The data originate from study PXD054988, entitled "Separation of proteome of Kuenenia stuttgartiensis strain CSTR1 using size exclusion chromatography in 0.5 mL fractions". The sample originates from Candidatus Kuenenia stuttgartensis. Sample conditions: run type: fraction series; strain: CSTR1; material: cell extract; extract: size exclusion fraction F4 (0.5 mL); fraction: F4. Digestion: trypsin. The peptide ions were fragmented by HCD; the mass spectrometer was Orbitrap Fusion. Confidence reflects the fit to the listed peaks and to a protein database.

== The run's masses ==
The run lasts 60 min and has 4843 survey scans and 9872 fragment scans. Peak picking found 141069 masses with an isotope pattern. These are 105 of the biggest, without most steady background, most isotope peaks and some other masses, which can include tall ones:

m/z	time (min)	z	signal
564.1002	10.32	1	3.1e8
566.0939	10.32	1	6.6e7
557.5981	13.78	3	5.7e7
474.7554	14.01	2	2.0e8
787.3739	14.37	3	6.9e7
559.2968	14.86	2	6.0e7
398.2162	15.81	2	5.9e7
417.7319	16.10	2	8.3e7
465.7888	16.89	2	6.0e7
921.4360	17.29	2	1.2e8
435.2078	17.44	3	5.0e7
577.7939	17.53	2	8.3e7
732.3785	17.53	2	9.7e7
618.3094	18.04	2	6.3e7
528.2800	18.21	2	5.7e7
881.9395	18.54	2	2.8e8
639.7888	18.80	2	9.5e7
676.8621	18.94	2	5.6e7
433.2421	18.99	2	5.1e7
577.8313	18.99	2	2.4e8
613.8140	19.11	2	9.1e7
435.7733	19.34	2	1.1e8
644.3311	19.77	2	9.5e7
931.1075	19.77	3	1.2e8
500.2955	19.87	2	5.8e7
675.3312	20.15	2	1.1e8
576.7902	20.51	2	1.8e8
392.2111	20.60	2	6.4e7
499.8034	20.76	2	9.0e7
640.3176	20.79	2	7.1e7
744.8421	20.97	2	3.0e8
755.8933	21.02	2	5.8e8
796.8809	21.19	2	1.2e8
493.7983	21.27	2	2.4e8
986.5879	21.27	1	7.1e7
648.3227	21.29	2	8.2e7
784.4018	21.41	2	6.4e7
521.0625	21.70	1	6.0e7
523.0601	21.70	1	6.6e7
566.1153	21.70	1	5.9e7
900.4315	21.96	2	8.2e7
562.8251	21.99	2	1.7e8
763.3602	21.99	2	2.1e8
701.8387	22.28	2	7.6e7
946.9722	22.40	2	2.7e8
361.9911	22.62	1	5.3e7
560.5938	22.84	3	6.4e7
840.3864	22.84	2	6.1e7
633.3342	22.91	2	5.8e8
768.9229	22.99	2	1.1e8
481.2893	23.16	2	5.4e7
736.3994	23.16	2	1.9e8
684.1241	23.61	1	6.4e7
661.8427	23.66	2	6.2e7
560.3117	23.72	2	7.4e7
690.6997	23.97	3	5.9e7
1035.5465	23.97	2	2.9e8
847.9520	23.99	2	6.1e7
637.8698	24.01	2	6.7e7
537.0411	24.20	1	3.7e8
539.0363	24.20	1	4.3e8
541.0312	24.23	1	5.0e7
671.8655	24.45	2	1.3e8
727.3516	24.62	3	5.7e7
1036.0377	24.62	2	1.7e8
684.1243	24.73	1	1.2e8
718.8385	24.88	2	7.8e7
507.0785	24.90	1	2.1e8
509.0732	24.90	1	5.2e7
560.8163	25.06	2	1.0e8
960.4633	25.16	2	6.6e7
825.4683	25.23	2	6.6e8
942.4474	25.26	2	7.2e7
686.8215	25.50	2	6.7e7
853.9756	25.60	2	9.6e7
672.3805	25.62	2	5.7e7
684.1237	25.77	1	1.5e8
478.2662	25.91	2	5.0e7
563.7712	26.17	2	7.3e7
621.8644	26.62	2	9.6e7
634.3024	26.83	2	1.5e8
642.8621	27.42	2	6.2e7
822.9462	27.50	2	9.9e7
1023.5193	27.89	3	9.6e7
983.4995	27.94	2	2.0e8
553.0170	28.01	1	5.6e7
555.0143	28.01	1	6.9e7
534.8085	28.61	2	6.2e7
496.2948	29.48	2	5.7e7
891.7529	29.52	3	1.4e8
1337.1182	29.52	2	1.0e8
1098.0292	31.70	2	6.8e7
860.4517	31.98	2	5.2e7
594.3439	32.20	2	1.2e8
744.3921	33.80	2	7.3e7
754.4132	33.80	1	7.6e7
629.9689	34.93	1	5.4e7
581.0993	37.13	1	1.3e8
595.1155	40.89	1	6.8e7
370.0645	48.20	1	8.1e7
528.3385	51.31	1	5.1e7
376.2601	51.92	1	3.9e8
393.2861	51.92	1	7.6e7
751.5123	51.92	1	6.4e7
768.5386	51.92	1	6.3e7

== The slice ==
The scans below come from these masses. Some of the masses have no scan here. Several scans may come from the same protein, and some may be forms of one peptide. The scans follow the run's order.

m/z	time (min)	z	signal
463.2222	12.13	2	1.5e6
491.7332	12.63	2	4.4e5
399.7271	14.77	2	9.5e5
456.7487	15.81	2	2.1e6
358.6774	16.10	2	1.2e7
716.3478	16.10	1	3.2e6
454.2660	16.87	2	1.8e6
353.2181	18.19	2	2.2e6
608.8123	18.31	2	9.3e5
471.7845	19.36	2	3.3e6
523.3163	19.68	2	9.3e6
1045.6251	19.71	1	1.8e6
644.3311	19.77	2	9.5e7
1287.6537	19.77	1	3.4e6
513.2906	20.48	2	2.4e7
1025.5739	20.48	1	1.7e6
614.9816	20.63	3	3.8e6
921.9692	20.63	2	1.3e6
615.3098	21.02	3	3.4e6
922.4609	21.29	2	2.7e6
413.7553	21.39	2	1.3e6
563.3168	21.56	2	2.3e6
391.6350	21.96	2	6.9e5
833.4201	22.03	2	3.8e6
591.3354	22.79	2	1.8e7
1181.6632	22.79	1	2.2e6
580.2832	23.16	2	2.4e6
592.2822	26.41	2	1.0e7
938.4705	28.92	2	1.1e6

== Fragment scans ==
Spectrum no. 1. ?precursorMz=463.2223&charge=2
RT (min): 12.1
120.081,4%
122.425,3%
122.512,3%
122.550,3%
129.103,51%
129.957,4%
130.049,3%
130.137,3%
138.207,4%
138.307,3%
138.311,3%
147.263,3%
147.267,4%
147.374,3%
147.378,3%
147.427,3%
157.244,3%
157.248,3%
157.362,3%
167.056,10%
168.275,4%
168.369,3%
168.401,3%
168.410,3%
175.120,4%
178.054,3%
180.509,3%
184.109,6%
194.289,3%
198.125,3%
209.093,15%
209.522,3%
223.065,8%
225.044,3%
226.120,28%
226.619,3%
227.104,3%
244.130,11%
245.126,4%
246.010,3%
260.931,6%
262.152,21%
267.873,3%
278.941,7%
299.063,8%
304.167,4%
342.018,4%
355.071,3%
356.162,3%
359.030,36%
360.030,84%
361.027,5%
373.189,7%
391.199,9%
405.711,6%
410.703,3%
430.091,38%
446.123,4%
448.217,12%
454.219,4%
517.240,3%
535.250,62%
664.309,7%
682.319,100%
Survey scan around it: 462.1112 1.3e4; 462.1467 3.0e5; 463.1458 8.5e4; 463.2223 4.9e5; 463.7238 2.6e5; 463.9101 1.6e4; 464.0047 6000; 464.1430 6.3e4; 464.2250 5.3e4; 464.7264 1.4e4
Ranked matches: {"DKFSGESR": "confident, 99%"}
From: RNA binding protein (rdb1, Q1PYP7, Kuenenia stuttgartiensis)
Peak annotations: y1 = 175.12; y2 = 262.15; y4 = 448.22; y6 = 682.32; y7^2 = 405.71; b2 = 244.13; b3 = 391.20; b5 = 535.25; y2-NH3 = 245.13; y6-H2O = 664.31; b2-H2O = 226.12; b2-NH3 = 227.10; b3-H2O = 373.19; b5-H2O = 517.24; parent-H2O^2 = 454.22; F immonium = 120.08

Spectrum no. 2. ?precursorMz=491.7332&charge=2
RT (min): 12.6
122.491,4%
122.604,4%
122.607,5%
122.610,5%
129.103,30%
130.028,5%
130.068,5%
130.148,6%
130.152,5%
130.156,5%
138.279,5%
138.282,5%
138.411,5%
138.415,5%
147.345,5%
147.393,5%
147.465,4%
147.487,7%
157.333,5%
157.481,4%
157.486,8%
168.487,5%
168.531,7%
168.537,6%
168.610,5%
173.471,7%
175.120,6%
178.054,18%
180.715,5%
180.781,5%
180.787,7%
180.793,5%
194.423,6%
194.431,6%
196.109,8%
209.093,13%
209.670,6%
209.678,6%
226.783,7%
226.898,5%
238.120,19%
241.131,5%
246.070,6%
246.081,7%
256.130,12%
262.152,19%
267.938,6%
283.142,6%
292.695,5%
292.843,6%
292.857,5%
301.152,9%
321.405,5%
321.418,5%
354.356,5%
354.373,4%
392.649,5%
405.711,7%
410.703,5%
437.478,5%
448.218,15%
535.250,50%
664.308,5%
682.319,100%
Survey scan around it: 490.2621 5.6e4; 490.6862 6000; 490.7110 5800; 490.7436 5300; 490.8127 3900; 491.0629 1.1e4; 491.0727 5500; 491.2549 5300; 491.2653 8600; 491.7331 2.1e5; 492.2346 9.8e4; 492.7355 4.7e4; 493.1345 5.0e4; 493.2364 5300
Against scan 1, this peptide measures about 57.02 Da heavier. The peaks in common include that scan's y1, y2, y6 and y7^2. Moved by the same mass: scan 1's b2 to 301.15, b3 to 448.22.
Ranked matches: {"[+57.0215]-DKFSGESR": "fairly confident, 85%"}
From: RNA binding protein (rdb1, Q1PYP7, Kuenenia stuttgartiensis)
Peak annotations: y1 = 175.12; y2 = 262.15; y6 = 682.32; y7^2 = 405.71; b2 = 301.15; b3 = 448.22; b4 = 535.25; y6-H2O = 664.31; b2-H2O = 283.14

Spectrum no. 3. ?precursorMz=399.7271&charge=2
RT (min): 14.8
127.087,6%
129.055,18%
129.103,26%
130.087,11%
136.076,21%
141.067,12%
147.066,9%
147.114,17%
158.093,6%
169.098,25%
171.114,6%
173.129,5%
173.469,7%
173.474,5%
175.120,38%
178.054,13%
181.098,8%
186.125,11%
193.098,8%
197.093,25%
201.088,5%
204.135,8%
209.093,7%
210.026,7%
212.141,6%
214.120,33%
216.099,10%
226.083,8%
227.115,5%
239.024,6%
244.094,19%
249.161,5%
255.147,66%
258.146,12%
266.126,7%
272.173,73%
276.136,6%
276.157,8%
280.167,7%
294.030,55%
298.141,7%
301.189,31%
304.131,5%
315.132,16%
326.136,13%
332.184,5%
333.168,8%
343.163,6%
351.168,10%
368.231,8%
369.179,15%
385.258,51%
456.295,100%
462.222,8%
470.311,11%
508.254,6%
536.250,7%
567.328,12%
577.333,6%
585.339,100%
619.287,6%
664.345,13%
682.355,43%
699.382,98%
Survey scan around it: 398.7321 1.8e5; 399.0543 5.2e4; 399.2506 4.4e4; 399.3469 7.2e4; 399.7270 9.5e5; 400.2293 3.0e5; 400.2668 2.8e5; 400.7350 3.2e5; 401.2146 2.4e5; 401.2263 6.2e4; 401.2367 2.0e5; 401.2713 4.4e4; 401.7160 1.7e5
Ranked matches: {"VNEALPR": "confident, 99%"}
From: RNA binding protein (rdb1, Q1PYP7, Kuenenia stuttgartiensis)
Peak annotations: y1 = 175.12; y2 = 272.17; y3 = 385.26; y4 = 456.30; y5 = 585.34; y6 = 699.38; b2 = 214.12; b3 = 343.16; y1-NH3 = 158.09; y2-NH3 = 255.15; y3-NH3 = 368.23; y5-H2O = 567.33; y6-NH3 = 682.36; b2-NH3 = 197.09; b3-NH3 = 326.14; a2 = 186.13; int. EA = 201.09; int. NE-CO = 216.10; int. NE-H2O = 226.08; int. NE = 244.09; int. NEA = 315.13

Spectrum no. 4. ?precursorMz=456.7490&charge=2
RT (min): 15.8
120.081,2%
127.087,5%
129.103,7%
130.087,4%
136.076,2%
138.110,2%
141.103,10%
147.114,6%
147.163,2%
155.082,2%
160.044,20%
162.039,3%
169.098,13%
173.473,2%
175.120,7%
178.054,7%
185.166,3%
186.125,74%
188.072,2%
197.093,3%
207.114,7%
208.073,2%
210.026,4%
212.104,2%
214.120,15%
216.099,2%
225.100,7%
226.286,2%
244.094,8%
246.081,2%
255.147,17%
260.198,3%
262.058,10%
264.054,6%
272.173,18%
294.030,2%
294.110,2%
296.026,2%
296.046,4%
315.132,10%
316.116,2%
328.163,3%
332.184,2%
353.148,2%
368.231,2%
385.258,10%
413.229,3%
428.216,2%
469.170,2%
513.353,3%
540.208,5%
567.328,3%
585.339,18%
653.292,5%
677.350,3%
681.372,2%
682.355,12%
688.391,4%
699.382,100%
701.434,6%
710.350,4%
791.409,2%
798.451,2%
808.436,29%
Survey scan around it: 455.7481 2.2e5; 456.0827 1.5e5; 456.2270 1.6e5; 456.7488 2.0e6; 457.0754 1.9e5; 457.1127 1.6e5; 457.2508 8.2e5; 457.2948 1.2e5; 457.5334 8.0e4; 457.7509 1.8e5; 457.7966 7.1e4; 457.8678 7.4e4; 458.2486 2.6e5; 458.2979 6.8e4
Compared with scan 3, this peptide measures about 114.04 Da heavier. Shared peaks include scan 3's y1, y2, y3, y5 and y6. Shifted by that mass: scan 3's b2 to 328.16 (b3 here).
Ranked matches: {"NVNEALPR": "confident, 99%"}
From: RNA binding protein (rdb1, Q1PYP7, Kuenenia stuttgartiensis)
Peak annotations: y1 = 175.12; y2 = 272.17; y3 = 385.26; y5 = 585.34; y6 = 699.38; y7 = 798.45; b2 = 214.12; b3 = 328.16; y2-NH3 = 255.15; y3-NH3 = 368.23; y5-H2O = 567.33; y6-H2O = 681.37; y6-NH3 = 682.36; b2-NH3 = 197.09; a2 = 186.13; int. NE-CO = 216.10; int. NE = 244.09; int. NEA = 315.13; int. NEAL = 428.22

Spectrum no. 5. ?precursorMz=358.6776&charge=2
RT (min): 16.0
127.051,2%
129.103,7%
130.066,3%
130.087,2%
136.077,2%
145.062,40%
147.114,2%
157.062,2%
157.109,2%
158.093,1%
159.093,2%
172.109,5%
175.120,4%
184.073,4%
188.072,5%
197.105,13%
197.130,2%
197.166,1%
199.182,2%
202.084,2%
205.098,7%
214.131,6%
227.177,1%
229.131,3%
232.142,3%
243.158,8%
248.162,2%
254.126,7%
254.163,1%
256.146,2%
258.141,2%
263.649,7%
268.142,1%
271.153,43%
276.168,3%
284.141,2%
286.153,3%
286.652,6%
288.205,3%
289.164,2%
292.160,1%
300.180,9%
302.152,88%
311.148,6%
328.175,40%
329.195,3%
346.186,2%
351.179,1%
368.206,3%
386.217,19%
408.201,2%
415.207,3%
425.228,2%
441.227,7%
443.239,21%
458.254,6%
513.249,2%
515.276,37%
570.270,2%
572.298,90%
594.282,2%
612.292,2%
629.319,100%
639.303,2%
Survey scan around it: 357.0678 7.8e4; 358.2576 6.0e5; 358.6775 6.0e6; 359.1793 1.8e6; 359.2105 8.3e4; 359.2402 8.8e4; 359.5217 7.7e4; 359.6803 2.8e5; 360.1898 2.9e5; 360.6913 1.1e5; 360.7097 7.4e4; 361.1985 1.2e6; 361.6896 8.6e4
Ranked matches: {"SGGGRPW": "confident, 99%"}
From: RNA binding protein (rdb1, Q1PYP7, Kuenenia stuttgartiensis)
Peak annotations: y1 = 205.10; y2 = 302.15; y3 = 458.25; y4 = 515.28; y4^2 = 258.14; y5 = 572.30; y5^2 = 286.65; y6 = 629.32; b2 = 145.06; b3 = 202.08; b5 = 415.21; y2-H2O = 284.14; y3-NH3 = 441.23; y6-NH3 = 612.29; b2-H2O = 127.05; b3-H2O = 184.07; int. GR = 214.13; int. RP = 254.16; int. GGR = 271.15; int. GGGR = 328.18; int. GGRP = 368.21; W immonium = 159.09

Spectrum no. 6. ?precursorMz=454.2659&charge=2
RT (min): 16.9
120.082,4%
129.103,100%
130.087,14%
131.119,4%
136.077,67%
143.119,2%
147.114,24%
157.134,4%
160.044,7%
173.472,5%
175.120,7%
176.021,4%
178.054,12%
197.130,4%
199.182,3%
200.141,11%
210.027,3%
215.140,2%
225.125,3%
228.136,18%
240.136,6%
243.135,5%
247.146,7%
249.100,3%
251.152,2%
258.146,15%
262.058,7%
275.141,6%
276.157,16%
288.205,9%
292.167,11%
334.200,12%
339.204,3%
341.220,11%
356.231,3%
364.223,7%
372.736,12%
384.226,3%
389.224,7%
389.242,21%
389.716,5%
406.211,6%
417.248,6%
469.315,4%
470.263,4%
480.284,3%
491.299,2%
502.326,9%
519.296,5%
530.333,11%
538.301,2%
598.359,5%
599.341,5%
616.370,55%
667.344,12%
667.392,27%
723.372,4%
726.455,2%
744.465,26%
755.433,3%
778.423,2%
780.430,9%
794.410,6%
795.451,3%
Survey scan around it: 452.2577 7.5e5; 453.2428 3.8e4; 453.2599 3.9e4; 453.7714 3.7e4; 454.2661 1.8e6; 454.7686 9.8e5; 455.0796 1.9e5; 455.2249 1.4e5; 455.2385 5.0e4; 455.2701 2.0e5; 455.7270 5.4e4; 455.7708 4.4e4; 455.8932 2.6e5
Ranked matches: {"YKNILEK": "fairly confident, 90%"}
Peak annotations: y1 = 147.11; y2 = 276.16; y3 = 389.24; y4 = 502.33; y5 = 616.37; y6 = 744.47; y6^2 = 372.74; b2 = 292.17; b3 = 406.21; b4 = 519.30; y1-H2O = 129.10; y1-NH3 = 130.09; y2-H2O = 258.15; y5-H2O = 598.36; y5-NH3 = 599.34; y6-H2O = 726.46; y6-NH3^2 = 364.22; b2-NH3 = 275.14; a4 = 491.30; int. NI-CO = 200.14; int. LE-CO = 215.14; int. LE-H2O = 225.13; int. NI = 228.14; int. LE = 243.14; int. NIL = 341.22; int. KNI = 356.23; int. KNIL = 469.32; int. NILE = 470.26; Y immonium = 136.08

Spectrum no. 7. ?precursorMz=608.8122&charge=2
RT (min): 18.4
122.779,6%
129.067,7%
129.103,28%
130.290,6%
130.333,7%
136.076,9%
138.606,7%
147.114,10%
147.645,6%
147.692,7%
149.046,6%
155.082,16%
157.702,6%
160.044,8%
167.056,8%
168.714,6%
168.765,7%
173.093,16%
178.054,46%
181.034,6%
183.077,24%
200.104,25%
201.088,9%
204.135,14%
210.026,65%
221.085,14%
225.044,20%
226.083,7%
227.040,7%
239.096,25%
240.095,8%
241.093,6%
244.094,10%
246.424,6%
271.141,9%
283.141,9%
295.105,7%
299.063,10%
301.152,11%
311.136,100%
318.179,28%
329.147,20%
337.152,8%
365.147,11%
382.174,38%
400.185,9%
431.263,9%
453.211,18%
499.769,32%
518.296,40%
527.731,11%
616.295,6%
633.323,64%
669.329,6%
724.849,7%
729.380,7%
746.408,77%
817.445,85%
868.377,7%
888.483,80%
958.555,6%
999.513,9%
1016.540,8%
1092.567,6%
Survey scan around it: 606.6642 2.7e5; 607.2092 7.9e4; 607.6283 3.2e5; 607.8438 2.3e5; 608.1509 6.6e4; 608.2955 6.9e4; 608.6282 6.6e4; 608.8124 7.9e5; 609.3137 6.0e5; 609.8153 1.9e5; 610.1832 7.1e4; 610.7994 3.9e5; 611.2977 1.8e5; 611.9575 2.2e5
Ranked matches: {"EAQAALDSLNGK": "confident, 99%"}
From: RNA binding protein (rdb1, Q1PYP7, Kuenenia stuttgartiensis)
Peak annotations: y1 = 147.11; y2 = 204.14; y3 = 318.18; y4 = 431.26; y5 = 518.30; y6 = 633.32; y7 = 746.41; y8 = 817.45; y9 = 888.48; y10 = 1016.54; b2 = 201.09; b3 = 329.15; b4 = 400.19; y1-H2O = 129.10; y6-NH3 = 616.30; y7-NH3 = 729.38; y10-NH3 = 999.51; y10-H2O^2 = 499.77; b2-H2O = 183.08; b3-H2O = 311.14; b4-H2O = 382.17; b5-H2O = 453.21; a2 = 173.09; a3 = 301.15; int. AQ = 200.10; int. AQA = 271.14

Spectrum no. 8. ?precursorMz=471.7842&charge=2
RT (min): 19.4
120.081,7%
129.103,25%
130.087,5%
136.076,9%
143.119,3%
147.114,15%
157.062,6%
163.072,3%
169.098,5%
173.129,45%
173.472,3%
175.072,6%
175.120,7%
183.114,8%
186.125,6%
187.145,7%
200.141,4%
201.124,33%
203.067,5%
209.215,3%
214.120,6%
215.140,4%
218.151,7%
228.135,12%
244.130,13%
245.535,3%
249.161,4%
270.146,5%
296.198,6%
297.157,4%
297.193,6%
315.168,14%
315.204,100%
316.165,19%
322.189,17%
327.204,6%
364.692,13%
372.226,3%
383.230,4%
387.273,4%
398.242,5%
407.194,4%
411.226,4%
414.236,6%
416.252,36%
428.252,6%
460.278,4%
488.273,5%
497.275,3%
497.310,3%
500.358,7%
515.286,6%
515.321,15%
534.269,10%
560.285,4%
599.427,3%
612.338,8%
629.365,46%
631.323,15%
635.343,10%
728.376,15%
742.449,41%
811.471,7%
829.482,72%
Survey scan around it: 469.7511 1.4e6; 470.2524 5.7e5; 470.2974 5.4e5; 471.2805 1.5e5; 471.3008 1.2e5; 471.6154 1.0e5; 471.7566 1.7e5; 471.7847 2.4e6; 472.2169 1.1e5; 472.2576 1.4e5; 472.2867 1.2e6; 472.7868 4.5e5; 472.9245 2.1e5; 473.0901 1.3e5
Ranked matches: {"ISLNVTPAK": "confident, 99%"}
From: Signal peptidase I (KsCSTR_22330, A0A6G7GQF4, Kuenenia stuttgartiensis)
Peak annotations: y1 = 147.11; y2 = 218.15; y3 = 315.20; y4 = 416.25; y5 = 515.32; y6 = 629.37; y7 = 742.45; y8 = 829.48; b2 = 201.12; b4 = 428.25; y1-H2O = 129.10; y1-NH3 = 130.09; y2-H2O = 200.14; y3-H2O = 297.19; y4-H2O = 398.24; y5-H2O = 497.31; y5-H2O^2 = 249.16; y6-NH3 = 612.34; y8-H2O = 811.47; b2-H2O = 183.11; b3-H2O = 296.20; b4-NH3 = 411.23; a2 = 173.13; int. PA = 169.10; int. NV-CO = 186.13; int. NV = 214.12; int. LN = 228.14; int. TPA = 270.15; int. SLN-H2O = 297.16; int. SLN = 315.17; int. LNV = 327.20; int. SLNV = 414.24

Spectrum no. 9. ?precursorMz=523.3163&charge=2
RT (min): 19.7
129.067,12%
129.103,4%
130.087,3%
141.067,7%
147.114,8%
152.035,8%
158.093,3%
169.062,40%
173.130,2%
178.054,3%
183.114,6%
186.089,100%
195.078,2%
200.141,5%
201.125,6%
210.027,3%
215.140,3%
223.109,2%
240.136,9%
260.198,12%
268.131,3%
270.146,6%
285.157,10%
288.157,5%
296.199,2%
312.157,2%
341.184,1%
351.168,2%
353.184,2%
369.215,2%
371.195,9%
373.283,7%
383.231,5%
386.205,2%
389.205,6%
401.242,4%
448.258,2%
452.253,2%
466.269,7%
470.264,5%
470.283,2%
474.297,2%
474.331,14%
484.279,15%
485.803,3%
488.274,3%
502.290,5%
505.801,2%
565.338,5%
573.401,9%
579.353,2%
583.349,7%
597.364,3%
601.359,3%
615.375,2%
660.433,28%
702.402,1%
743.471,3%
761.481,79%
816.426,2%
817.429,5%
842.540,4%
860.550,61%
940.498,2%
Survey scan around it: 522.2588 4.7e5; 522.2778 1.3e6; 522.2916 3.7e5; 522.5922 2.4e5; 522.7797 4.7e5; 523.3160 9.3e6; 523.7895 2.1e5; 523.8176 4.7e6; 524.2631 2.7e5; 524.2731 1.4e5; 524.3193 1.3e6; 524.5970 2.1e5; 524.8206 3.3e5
Ranked matches: {"GQVTSVTIIK": "confident, 99%"}
From: RNA binding protein (rdb1, Q1PYP7, Kuenenia stuttgartiensis)
Peak annotations: y1 = 147.11; y2 = 260.20; y3 = 373.28; y4 = 474.33; y5 = 573.40; y6 = 660.43; y7 = 761.48; y8 = 860.55; b2 = 186.09; b3 = 285.16; b4 = 386.21; y1-H2O = 129.10; y1-NH3 = 130.09; y7-H2O = 743.47; y8-H2O = 842.54; y9-H2O^2 = 485.80; b2-NH3 = 169.06; b3-NH3 = 268.13; a2 = 158.09; int. VT-CO = 173.13; int. VT-H2O = 183.11; int. VT = 201.13; int. TI = 215.14; int. VTS-H2O = 270.15; int. VTS = 288.16; int. TSVT = 389.21; int. SVTI = 401.24

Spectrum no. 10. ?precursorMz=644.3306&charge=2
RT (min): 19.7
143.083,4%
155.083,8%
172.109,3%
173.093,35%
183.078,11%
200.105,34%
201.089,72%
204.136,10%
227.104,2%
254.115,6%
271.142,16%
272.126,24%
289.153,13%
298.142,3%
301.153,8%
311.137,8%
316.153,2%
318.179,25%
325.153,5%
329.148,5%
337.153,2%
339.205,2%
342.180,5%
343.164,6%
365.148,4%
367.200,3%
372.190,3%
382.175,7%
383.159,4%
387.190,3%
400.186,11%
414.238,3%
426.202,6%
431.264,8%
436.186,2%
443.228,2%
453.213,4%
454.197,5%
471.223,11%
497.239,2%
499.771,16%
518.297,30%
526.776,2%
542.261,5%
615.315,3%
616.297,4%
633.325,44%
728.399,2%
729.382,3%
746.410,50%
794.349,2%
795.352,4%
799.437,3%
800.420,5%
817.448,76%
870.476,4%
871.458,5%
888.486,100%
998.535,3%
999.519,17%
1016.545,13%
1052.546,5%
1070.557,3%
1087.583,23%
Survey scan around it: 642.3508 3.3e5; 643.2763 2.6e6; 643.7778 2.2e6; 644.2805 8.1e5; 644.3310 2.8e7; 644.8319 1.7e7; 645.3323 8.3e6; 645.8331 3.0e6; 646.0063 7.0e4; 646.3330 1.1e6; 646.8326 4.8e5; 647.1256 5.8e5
Relative to scan 7, this peptide measures about 71.04 Da heavier. Recurring here: that scan's y3, y4, y5, y6, y7, y8, y9 and y10. Moved by the same mass: scan 7's b2 to 272.13 (b3 here), b3 to 400.19 (b4 here), b4 to 471.22 (b5 here).
Ranked matches: {"AEAQAALDSLNGK": "confident, 99%"}
From: RNA binding protein (rdb1, Q1PYP7, Kuenenia stuttgartiensis)
Peak annotations: y2 = 204.14; y3 = 318.18; y4 = 431.26; y5 = 518.30; y6 = 633.33; y7 = 746.41; y8 = 817.45; y9 = 888.49; y10 = 1016.55; y11 = 1087.58; b2 = 201.09; b3 = 272.13; b4 = 400.19; b5 = 471.22; b6 = 542.26; y3-NH3 = 301.15; y4-NH3 = 414.24; y6-H2O = 615.32; y6-NH3 = 616.30; y7-H2O = 728.40; y7-NH3 = 729.38; y8-H2O = 799.44; y8-NH3 = 800.42; y9-H2O = 870.48; y9-NH3 = 871.46; y10-H2O = 998.54; y10-NH3 = 999.52; y10-H2O^2 = 499.77; y11-NH3 = 1070.56; b2-H2O = 183.08; b3-H2O = 254.12; b4-H2O = 382.18; b4-NH3 = 383.16; b5-H2O = 453.21; b5-NH3 = 454.20; a2 = 173.09; a4 = 372.19; a5 = 443.23; int. AA = 143.08; int. AQ-CO = 172.11; int. AQ = 200.11; int. AQA = 271.14; int. LDS-H2O = 298.14; int. EAQ-H2O = 311.14; int. LDS = 316.15; int. EAQ = 329.15; int. AQAA = 342.18; int. ALDS = 387.19

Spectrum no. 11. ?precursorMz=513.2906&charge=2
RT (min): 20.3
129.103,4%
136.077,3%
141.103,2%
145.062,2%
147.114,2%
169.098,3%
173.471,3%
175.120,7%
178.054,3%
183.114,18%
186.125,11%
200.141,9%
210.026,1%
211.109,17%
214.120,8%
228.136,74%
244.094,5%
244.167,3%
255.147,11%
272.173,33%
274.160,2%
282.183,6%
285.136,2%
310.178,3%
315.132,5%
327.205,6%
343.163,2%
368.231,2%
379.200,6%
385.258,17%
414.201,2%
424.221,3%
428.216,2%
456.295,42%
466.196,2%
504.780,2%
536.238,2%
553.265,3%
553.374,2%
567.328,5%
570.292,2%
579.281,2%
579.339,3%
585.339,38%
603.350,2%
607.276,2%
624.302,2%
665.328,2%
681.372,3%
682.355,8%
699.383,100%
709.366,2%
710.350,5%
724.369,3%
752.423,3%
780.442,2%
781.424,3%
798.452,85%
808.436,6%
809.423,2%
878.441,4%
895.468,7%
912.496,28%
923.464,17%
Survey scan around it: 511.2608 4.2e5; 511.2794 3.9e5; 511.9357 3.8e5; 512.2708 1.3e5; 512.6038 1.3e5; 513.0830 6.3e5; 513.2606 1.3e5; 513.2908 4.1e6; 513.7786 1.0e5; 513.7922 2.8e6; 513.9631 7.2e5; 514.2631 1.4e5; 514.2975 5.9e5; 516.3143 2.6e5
Against scan 4, this peptide measures about 113.08 Da heavier. Recurring here: that scan's y1, y2, y3, y5, y6 and y7. Moved by the same mass: scan 4's b2 to 327.21 (b3 here).
Ranked matches: {"LNVNEALPR": "confident, 99%"}
From: RNA binding protein (rdb1, Q1PYP7, Kuenenia stuttgartiensis)
Peak annotations: y1 = 175.12; y2 = 272.17; y3 = 385.26; y4 = 456.30; y5 = 585.34; y6 = 699.38; y7 = 798.45; y8 = 912.50; b2 = 228.14; b3 = 327.21; b5 = 570.29; y2-NH3 = 255.15; y3-NH3 = 368.23; y5-H2O = 567.33; y6-H2O = 681.37; y6-NH3 = 682.36; y7-H2O = 780.44; y7-NH3 = 781.42; y8-NH3 = 895.47; b2-NH3 = 211.11; b3-NH3 = 310.18; b4-NH3 = 424.22; b5-NH3 = 553.27; b6-NH3 = 624.30; a2 = 200.14; parent-NH3^2 = 504.78; int. NV-CO = 186.13; int. NV = 214.12; int. NE = 244.09; int. ALP = 282.18; int. NEA = 315.13; int. VNE = 343.16; int. VNEA = 414.20; int. NEAL = 428.22

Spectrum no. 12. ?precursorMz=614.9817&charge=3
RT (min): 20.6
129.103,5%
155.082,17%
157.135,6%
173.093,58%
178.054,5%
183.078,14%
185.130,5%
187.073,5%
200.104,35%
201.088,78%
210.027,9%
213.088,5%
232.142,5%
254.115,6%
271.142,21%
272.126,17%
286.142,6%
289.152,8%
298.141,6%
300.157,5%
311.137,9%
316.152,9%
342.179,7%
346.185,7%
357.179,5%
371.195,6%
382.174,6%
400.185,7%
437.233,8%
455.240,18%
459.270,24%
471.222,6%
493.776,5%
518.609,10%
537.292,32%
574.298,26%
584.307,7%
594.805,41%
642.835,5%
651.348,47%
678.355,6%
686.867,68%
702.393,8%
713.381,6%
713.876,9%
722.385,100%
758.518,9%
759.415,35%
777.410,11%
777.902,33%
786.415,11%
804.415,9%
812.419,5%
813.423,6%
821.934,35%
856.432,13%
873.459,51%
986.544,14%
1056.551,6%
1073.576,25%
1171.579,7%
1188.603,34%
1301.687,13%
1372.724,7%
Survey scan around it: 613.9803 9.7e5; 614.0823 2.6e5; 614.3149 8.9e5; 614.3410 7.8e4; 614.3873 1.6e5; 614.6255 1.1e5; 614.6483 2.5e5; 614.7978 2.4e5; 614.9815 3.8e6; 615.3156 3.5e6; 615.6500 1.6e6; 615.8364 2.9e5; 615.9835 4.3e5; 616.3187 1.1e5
Compared with scan 10, the neutral mass is about 555.28 Da heavier. Recurring here: that scan's b2, b3, b4 and b5. Moved by the same mass: scan 10's y2 to 759.42 (y7 here), y3 to 873.46 (y8 here), y4 to 986.54 (y9 here), y5 to 1073.58 (y10 here), y6 to 1188.60 (y11 here).
Ranked matches: {"AEAQAALDSLNGKDLNGR": "confident, 99%"}
From: RNA binding protein (rdb1, Q1PYP7, Kuenenia stuttgartiensis)
Peak annotations: y2 = 232.14; y3 = 346.19; y4 = 459.27; y5 = 574.30; y6 = 702.39; y7 = 759.42; y8 = 873.46; y8^2 = 437.23; y9 = 986.54; y9^2 = 493.78; y10 = 1073.58; y10^2 = 537.29; y11 = 1188.60; y11^2 = 594.81; y12 = 1301.69; y12^2 = 651.35; y13 = 1372.72; y13^2 = 686.87; y14^2 = 722.39; y15^2 = 786.42; y16^2 = 821.93; b2 = 201.09; b3 = 272.13; b4 = 400.19; b5 = 471.22; y8-NH3 = 856.43; y10-NH3 = 1056.55; y11-NH3 = 1171.58; y12-NH3^2 = 642.84; y13-NH3^2 = 678.36; y14-H2O^2 = 713.38; y14-NH3^2 = 713.88; y15-H2O^2 = 777.41; y15-NH3^2 = 777.90; y16-NH3^2 = 813.42; b2-H2O = 183.08; b3-H2O = 254.12; b4-H2O = 382.17; a2 = 173.09; int. AL-CO = 157.14; int. AL = 185.13; int. AQ = 200.10; int. AQA = 271.14; int. LDS-H2O = 298.14; int. ALD = 300.16; int. LDS = 316.15; int. AQAA = 342.18; int. AALD = 371.20

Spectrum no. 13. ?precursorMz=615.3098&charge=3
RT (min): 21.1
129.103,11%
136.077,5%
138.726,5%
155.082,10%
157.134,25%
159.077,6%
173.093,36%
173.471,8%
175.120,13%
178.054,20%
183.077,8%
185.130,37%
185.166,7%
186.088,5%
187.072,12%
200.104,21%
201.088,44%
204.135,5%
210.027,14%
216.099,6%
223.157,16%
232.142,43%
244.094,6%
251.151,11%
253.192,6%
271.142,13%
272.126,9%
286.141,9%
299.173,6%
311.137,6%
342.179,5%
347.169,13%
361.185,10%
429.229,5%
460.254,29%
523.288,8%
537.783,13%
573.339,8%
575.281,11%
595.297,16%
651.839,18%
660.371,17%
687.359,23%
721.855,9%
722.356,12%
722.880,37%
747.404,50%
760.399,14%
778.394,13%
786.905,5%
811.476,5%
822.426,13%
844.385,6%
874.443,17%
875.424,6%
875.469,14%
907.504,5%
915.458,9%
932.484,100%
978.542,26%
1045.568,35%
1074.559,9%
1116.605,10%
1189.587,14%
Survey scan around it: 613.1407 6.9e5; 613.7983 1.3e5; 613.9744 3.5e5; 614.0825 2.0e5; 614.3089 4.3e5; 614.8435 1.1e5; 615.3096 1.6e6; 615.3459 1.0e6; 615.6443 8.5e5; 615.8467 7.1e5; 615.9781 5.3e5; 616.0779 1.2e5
Relative to scan 12, this peptide measures about 0.98 Da heavier. Shared peaks include that scan's b2, b3 and y2. Moved by the same mass: that scan's y3 to 347.17, y4 to 460.25, y5 to 575.28, y7 to 760.40, y8 to 874.44.
Ranked matches: {"AEAQAALDSLNGKDLN[+0.9840]GR": "confident, 99%"}
From: RNA binding protein (rdb1, Q1PYP7, Kuenenia stuttgartiensis)
Peak annotations: y1 = 175.12; y2 = 232.14; y3 = 347.17; y4 = 460.25; y5 = 575.28; y7 = 760.40; y8 = 874.44; y10 = 1074.56; y10^2 = 537.78; y11 = 1189.59; y11^2 = 595.30; y12^2 = 651.84; y13^2 = 687.36; y14^2 = 722.88; y15^2 = 786.91; y16^2 = 822.43; b2 = 201.09; b3 = 272.13; y15-NH3^2 = 778.39; b2-H2O = 183.08; a2 = 173.09; int. AQA = 271.14; int. LN[+0.9840]G = 286.14; int. AQAA = 342.18

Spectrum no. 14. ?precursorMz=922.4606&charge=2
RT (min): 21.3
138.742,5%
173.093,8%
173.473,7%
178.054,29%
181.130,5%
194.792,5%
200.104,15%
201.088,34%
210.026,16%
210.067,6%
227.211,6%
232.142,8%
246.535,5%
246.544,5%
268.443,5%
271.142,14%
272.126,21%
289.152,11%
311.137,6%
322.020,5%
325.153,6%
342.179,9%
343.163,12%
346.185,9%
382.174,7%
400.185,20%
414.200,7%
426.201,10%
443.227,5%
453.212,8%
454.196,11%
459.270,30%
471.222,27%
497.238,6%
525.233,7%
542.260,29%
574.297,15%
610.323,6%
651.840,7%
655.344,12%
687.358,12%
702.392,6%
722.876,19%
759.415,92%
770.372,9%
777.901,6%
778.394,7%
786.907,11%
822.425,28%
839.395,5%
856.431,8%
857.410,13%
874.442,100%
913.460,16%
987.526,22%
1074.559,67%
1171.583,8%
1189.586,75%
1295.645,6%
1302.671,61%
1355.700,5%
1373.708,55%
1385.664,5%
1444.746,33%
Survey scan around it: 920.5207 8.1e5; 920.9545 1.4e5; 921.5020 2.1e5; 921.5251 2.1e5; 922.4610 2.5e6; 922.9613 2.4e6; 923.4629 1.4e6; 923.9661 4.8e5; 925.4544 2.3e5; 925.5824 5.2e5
Same neutral mass as scan 13, in a different charge state and at about the same time. A modification may sit on another residue here, which would move the fragments between the two sites. The peaks in common include that scan's y8, y10, y11, y12^2, y13^2, y14^2, y15^2 and y16^2.
Ranked matches: {"AEAQAALDSLN[+0.9840]GKDLNGR": "confident, 99%"}
From: RNA binding protein (rdb1, Q1PYP7, Kuenenia stuttgartiensis)
Peak annotations: y2 = 232.14; y3 = 346.19; y4 = 459.27; y5 = 574.30; y6 = 702.39; y7 = 759.42; y8 = 874.44; y9 = 987.53; y10 = 1074.56; y11 = 1189.59; y12 = 1302.67; y12^2 = 651.84; y13 = 1373.71; y13^2 = 687.36; y14 = 1444.75; y14^2 = 722.88; y15^2 = 786.91; y16^2 = 822.43; b2 = 201.09; b3 = 272.13; b4 = 400.19; b5 = 471.22; b6 = 542.26; b7 = 655.34; b8 = 770.37; b9 = 857.41; b14 = 1385.66; y8-H2O = 856.43; y11-H2O = 1171.58; y13-H2O = 1355.70; y15-H2O^2 = 777.90; y15-NH3^2 = 778.39; b4-H2O = 382.17; b5-H2O = 453.21; b5-NH3 = 454.20; b6-NH3 = 525.23; b9-H2O = 839.40; a2 = 173.09; a5 = 443.23; parent-H2O^2 = 913.46; int. AQ = 200.10; int. AQA = 271.14; int. AQAA = 342.18; int. DLN = 343.16

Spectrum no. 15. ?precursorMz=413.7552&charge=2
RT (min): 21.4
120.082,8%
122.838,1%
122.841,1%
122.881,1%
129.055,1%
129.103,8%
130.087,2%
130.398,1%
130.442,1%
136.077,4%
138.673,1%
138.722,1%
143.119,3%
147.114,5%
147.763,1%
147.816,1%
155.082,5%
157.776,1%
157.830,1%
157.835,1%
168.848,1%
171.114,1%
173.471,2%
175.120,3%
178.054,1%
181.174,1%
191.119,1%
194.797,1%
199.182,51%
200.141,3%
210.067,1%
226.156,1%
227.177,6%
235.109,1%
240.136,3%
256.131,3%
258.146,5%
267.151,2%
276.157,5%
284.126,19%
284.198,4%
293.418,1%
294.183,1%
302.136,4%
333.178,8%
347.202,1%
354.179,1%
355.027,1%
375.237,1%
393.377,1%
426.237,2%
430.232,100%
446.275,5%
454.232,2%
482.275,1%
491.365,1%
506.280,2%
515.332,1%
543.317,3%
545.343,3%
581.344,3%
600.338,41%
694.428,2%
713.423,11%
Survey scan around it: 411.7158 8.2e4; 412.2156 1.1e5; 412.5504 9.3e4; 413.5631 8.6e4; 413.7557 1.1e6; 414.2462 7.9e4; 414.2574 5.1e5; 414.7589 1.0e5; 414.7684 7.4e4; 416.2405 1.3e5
Ranked matches: {"LIGLPGEK": "confident, 99%"}
From: Signal peptidase I (KsCSTR_22330, A0A6G7GQF4, Kuenenia stuttgartiensis)
Peak annotations: y1 = 147.11; y2 = 276.16; y3 = 333.18; y4 = 430.23; y5 = 543.32; y6 = 600.34; y7 = 713.42; b2 = 227.18; b3 = 284.20; y1-H2O = 129.10; y1-NH3 = 130.09; y2-H2O = 258.15; a2 = 199.18; int. IG-CO = 143.12; int. PG = 155.08; int. IG = 171.11; int. PGE = 284.13

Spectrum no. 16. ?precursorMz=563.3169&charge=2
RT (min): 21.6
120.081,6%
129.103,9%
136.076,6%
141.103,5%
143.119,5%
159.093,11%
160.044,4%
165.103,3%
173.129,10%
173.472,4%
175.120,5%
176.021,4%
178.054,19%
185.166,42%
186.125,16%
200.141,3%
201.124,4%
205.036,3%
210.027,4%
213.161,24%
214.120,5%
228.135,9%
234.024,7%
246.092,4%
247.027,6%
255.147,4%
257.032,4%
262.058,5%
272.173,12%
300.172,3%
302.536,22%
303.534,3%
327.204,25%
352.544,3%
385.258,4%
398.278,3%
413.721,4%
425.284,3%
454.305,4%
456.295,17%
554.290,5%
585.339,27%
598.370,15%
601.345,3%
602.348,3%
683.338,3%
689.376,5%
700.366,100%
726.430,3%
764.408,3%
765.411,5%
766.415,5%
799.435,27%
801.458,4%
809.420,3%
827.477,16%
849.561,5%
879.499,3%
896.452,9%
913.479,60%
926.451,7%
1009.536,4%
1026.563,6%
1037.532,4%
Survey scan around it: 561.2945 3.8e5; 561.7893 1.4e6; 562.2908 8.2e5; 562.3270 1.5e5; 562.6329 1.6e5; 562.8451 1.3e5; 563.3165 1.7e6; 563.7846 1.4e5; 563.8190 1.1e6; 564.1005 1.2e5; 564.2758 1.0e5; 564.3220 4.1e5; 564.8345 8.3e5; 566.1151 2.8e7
Against scan 11, the neutral mass is about 100.05 Da heavier. Shared peaks include that scan's y1, y2, y3, y4 and y5. Moved by the same mass: scan 11's y6 to 799.44 (y7 here).
Ranked matches: {"VLNVN[+0.9840]EALPR": "confident, 99%"}
From: RNA binding protein (rdb1, Q1PYP7, Kuenenia stuttgartiensis)
Peak annotations: y1 = 175.12; y2 = 272.17; y3 = 385.26; y4 = 456.30; y5 = 585.34; y6 = 700.37; y7 = 799.44; y8 = 913.48; y9 = 1026.56; b2 = 213.16; b3 = 327.20; y2-NH3 = 255.15; y6-NH3 = 683.34; y8-NH3 = 896.45; y9-NH3 = 1009.54; a2 = 185.17; int. NV-CO = 186.13; int. LN-CO = 200.14; int. NV = 214.12; int. LN = 228.14

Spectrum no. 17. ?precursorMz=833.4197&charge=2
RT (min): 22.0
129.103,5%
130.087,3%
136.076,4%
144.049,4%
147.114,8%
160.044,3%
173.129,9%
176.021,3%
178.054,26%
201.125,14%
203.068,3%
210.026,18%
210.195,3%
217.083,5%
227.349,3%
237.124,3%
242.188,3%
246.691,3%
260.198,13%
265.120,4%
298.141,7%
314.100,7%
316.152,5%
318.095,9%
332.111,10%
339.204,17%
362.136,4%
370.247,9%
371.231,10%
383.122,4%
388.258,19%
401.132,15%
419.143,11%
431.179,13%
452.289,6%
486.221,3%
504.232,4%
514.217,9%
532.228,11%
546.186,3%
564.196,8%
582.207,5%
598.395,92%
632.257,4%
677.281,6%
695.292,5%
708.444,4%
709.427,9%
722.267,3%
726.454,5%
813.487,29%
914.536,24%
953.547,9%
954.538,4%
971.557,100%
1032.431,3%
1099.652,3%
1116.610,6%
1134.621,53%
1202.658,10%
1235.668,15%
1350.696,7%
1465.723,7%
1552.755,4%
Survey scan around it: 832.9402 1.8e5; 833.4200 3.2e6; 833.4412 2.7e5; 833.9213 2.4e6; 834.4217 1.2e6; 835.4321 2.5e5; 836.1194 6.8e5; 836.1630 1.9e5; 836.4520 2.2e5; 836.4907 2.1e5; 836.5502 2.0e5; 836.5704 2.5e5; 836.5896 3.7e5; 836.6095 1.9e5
Ranked matches: {"LSDDTYGTSQPIQLK": "confident, 99%"}
From: Signal peptidase I (KsCSTR_22330, A0A6G7GQF4, Kuenenia stuttgartiensis)
Peak annotations: y1 = 147.11; y2 = 260.20; y3 = 388.26; y5 = 598.40; y6 = 726.45; y7 = 813.49; y8 = 914.54; y9 = 971.56; y10 = 1134.62; y11 = 1235.67; y12 = 1350.70; y13 = 1465.72; y14 = 1552.76; b2 = 201.13; b3 = 316.15; b4 = 431.18; b5 = 532.23; b6 = 695.29; y1-H2O = 129.10; y1-NH3 = 130.09; y2-H2O = 242.19; y3-H2O = 370.25; y3-NH3 = 371.23; y6-NH3 = 709.43; y9-H2O = 953.55; y9-NH3 = 954.54; y10-H2O = 1116.61; b3-H2O = 298.14; b5-H2O = 514.22; b6-H2O = 677.28; a2 = 173.13; a5 = 504.23; int. SD = 203.07; int. DT = 217.08; int. TY-CO = 237.12; int. TY = 265.12; int. DDT-H2O = 314.10; int. SDD = 318.10; int. DDT = 332.11; int. QPI = 339.20; int. SDDT = 419.14; int. PIQL = 452.29; Y immonium = 136.08

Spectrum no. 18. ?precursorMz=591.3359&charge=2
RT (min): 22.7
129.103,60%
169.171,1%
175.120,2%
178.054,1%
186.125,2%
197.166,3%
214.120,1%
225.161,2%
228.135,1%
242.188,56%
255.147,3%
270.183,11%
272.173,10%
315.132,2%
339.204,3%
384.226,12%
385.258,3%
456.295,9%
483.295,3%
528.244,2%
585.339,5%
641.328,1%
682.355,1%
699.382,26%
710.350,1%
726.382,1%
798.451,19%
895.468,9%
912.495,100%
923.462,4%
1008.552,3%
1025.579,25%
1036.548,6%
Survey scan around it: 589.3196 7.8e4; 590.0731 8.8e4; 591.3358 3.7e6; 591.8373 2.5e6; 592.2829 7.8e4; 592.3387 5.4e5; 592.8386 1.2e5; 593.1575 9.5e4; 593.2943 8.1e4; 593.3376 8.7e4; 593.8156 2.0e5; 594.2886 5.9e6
Against scan 16, the neutral mass is about 56.04 Da heavier. Recurring here: scan 16's y1, y2, y3, y4 and y5.
Ranked matches: {"[+57.0215]-VLNVNEALPR": "fairly confident, 85%"}
From: RNA binding protein (rdb1, Q1PYP7, Kuenenia stuttgartiensis)
Peak annotations: y1 = 175.12; y2 = 272.17; y3 = 385.26; y4 = 456.30; y5 = 585.34; y6 = 699.38; y7 = 798.45; y8 = 912.50; y9 = 1025.58; b2 = 270.18; b3 = 384.23; b4 = 483.30; b6 = 726.38; y2-NH3 = 255.15; y6-NH3 = 682.36; y8-NH3 = 895.47; y9-NH3 = 1008.55; a1 = 129.10; a2 = 242.19; int. NV-CO = 186.13; int. NV = 214.12; int. LN = 228.14; int. NEA = 315.13

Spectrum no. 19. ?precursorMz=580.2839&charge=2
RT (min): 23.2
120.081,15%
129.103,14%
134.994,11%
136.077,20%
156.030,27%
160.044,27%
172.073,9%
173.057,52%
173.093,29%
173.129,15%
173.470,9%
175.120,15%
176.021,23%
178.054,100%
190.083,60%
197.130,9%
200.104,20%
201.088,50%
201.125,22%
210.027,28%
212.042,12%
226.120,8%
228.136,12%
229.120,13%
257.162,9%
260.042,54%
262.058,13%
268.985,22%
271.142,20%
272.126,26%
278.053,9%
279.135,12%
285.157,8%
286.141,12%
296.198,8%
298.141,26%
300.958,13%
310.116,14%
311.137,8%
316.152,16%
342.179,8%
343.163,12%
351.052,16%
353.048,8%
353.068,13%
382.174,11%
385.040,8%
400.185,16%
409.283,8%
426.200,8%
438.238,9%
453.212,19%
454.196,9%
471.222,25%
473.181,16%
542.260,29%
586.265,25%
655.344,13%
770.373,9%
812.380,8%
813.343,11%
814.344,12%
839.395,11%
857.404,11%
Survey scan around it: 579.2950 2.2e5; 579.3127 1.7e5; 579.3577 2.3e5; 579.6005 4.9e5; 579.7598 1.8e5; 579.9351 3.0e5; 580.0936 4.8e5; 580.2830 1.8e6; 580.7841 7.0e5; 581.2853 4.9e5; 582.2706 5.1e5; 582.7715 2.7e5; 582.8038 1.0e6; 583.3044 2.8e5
Against scan 10, this peptide measures about 128.09 Da lighter. The peaks in common include that scan's b2, b3, b4, b5 and b6. Shifted by that mass: that scan's y3 to 190.08 (y2 here).
Ranked matches: {"AEAQAALDSLNG": "confident, 99%"}
From: RNA binding protein (rdb1, Q1PYP7, Kuenenia stuttgartiensis)
Peak annotations: y2 = 190.08; b2 = 201.09; b3 = 272.13; b4 = 400.19; b5 = 471.22; b6 = 542.26; b7 = 655.34; b8 = 770.37; b9 = 857.40; y2-H2O = 172.07; y2-NH3 = 173.06; y3-H2O = 285.16; y3-NH3 = 286.14; b4-H2O = 382.17; b5-H2O = 453.21; b5-NH3 = 454.20; b9-H2O = 839.40; a2 = 173.09; int. AQA = 271.14; int. LDS-H2O = 298.14; int. LDS = 316.15; int. AQAA = 342.18

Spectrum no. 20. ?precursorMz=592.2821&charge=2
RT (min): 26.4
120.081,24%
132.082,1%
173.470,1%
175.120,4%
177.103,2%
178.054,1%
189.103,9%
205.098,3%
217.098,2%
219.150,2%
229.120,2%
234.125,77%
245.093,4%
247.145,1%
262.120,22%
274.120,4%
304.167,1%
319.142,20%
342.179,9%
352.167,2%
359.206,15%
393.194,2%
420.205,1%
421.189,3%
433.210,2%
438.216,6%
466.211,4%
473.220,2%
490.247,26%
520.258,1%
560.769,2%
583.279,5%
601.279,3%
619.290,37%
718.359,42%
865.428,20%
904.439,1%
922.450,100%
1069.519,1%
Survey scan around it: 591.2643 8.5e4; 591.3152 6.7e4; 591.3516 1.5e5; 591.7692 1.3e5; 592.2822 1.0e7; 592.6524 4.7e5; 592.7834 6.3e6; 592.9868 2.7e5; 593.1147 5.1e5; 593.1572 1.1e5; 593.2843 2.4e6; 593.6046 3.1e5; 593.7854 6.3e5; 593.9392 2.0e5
Ranked matches: {"[+57.0215]-GFGFVEMPSR": "leaning, 80%"}
From: RNA binding protein (rdb1, Q1PYP7, Kuenenia stuttgartiensis), if the peptide is right
Peak annotations: y1 = 175.12; y3 = 359.21; y4 = 490.25; y5 = 619.29; y6 = 718.36; y7 = 865.43; y8 = 922.45; y9 = 1069.52; b2 = 262.12; b3 = 319.14; b4 = 466.21; y3-NH3 = 342.18; y4-NH3 = 473.22; y5-H2O = 601.28; y8-H2O = 904.44; a2 = 234.13; a4 = 438.22; parent-H2O^2 = 583.28; int. FG-CO = 177.10; int. FG = 205.10; int. FV-CO = 219.15; int. VE = 229.12; int. FV = 247.15; int. GFV = 304.17; int. FGF = 352.17; int. GFVE = 433.21; F immonium = 120.08

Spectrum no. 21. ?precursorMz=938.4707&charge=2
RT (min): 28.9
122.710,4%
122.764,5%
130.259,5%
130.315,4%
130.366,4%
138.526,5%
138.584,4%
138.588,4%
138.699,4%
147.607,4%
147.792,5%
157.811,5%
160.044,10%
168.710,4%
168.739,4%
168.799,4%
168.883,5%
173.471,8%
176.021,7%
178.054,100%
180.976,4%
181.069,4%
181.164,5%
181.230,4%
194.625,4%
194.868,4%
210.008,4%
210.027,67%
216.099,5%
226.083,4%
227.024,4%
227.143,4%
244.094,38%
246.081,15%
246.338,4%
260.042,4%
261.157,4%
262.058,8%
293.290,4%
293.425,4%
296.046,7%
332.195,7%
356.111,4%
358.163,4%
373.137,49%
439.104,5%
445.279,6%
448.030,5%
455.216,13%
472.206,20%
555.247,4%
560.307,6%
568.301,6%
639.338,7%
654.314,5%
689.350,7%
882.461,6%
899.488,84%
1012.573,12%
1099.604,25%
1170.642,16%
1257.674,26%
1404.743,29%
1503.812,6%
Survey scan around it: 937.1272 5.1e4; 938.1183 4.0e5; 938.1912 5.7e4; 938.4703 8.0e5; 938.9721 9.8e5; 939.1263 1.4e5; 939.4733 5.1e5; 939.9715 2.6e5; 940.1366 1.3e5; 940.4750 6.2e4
Ranked matches: {"NEEVFSASIPIEDIANK": "confident, 99%"}
From: Signal peptidase I (KsCSTR_22330, A0A6G7GQF4, Kuenenia stuttgartiensis)
Peak annotations: y2 = 261.16; y3 = 332.20; y4 = 445.28; y5 = 560.31; y6 = 689.35; y8 = 899.49; y9 = 1012.57; y10 = 1099.60; y11 = 1170.64; y12 = 1257.67; y13 = 1404.74; y14 = 1503.81; b2 = 244.09; b3 = 373.14; b4 = 472.21; y8-NH3 = 882.46; b2-H2O = 226.08; b3-NH3 = 356.11; a2 = 216.10; int. EEV = 358.16; int. PIED = 455.22; int. PIEDI = 568.30; int. PIEDIA = 639.34

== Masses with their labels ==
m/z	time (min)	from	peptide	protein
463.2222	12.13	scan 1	DKFSGESR	rdb1
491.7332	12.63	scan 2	[+57.0215]-DKFSGESR	rdb1
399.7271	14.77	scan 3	VNEALPR	rdb1
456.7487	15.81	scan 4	NVNEALPR	rdb1
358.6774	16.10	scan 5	SGGGRPW	rdb1
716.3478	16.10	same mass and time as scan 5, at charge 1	SGGGRPW	rdb1
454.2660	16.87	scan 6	YKNILEK	-
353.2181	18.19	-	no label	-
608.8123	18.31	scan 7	EAQAALDSLNGK	rdb1
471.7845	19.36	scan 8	ISLNVTPAK	Signal peptidase I (A0A6G7GQF4)
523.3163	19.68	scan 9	GQVTSVTIIK	rdb1
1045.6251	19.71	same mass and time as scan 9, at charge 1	GQVTSVTIIK	rdb1
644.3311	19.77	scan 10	AEAQAALDSLNGK	rdb1
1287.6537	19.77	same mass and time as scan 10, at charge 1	AEAQAALDSLNGK	rdb1
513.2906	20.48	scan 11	LNVNEALPR	rdb1
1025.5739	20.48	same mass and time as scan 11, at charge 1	LNVNEALPR	rdb1
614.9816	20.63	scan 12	AEAQAALDSLNGKDLNGR	rdb1
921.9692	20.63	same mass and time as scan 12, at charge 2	AEAQAALDSLNGKDLNGR	rdb1
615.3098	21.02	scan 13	AEAQAALDSLNGKDLN[+0.9840]GR	rdb1
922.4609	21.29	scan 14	AEAQAALDSLN[+0.9840]GKDLNGR	rdb1
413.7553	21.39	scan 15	LIGLPGEK	Signal peptidase I (A0A6G7GQF4)
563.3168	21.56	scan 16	VLNVN[+0.9840]EALPR	rdb1
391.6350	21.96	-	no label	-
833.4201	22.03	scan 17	LSDDTYGTSQPIQLK	Signal peptidase I (A0A6G7GQF4)
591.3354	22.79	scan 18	[+57.0215]-VLNVNEALPR	rdb1
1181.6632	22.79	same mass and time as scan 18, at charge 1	[+57.0215]-VLNVNEALPR	rdb1
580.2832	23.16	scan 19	AEAQAALDSLNG	rdb1
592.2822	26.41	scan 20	[+57.0215]-GFGFVEMPSR (uncertain)	rdb1, if the peptide is right
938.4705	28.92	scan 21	NEEVFSASIPIEDIANK	Signal peptidase I (A0A6G7GQF4)

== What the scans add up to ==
- Scans 1, 2, 3, 4, 5, 7, 9, 10, 11, 12, 13, 14, 16, 18 and 19: 11 peptides of RNA binding protein (rdb1, Q1PYP7, Kuenenia stuttgartiensis). These scans cover residues 25-42, 53-80 and 120-126 of its 126 residues. Scan 20 may belong here too.
- Scans 8, 15, 17 and 21: 4 peptides of Signal peptidase I (KsCSTR_22330, A0A6G7GQF4, Kuenenia stuttgartiensis). These scans cover residues 219-226, 325-333, 345-361 and 450-464 of its 510 residues.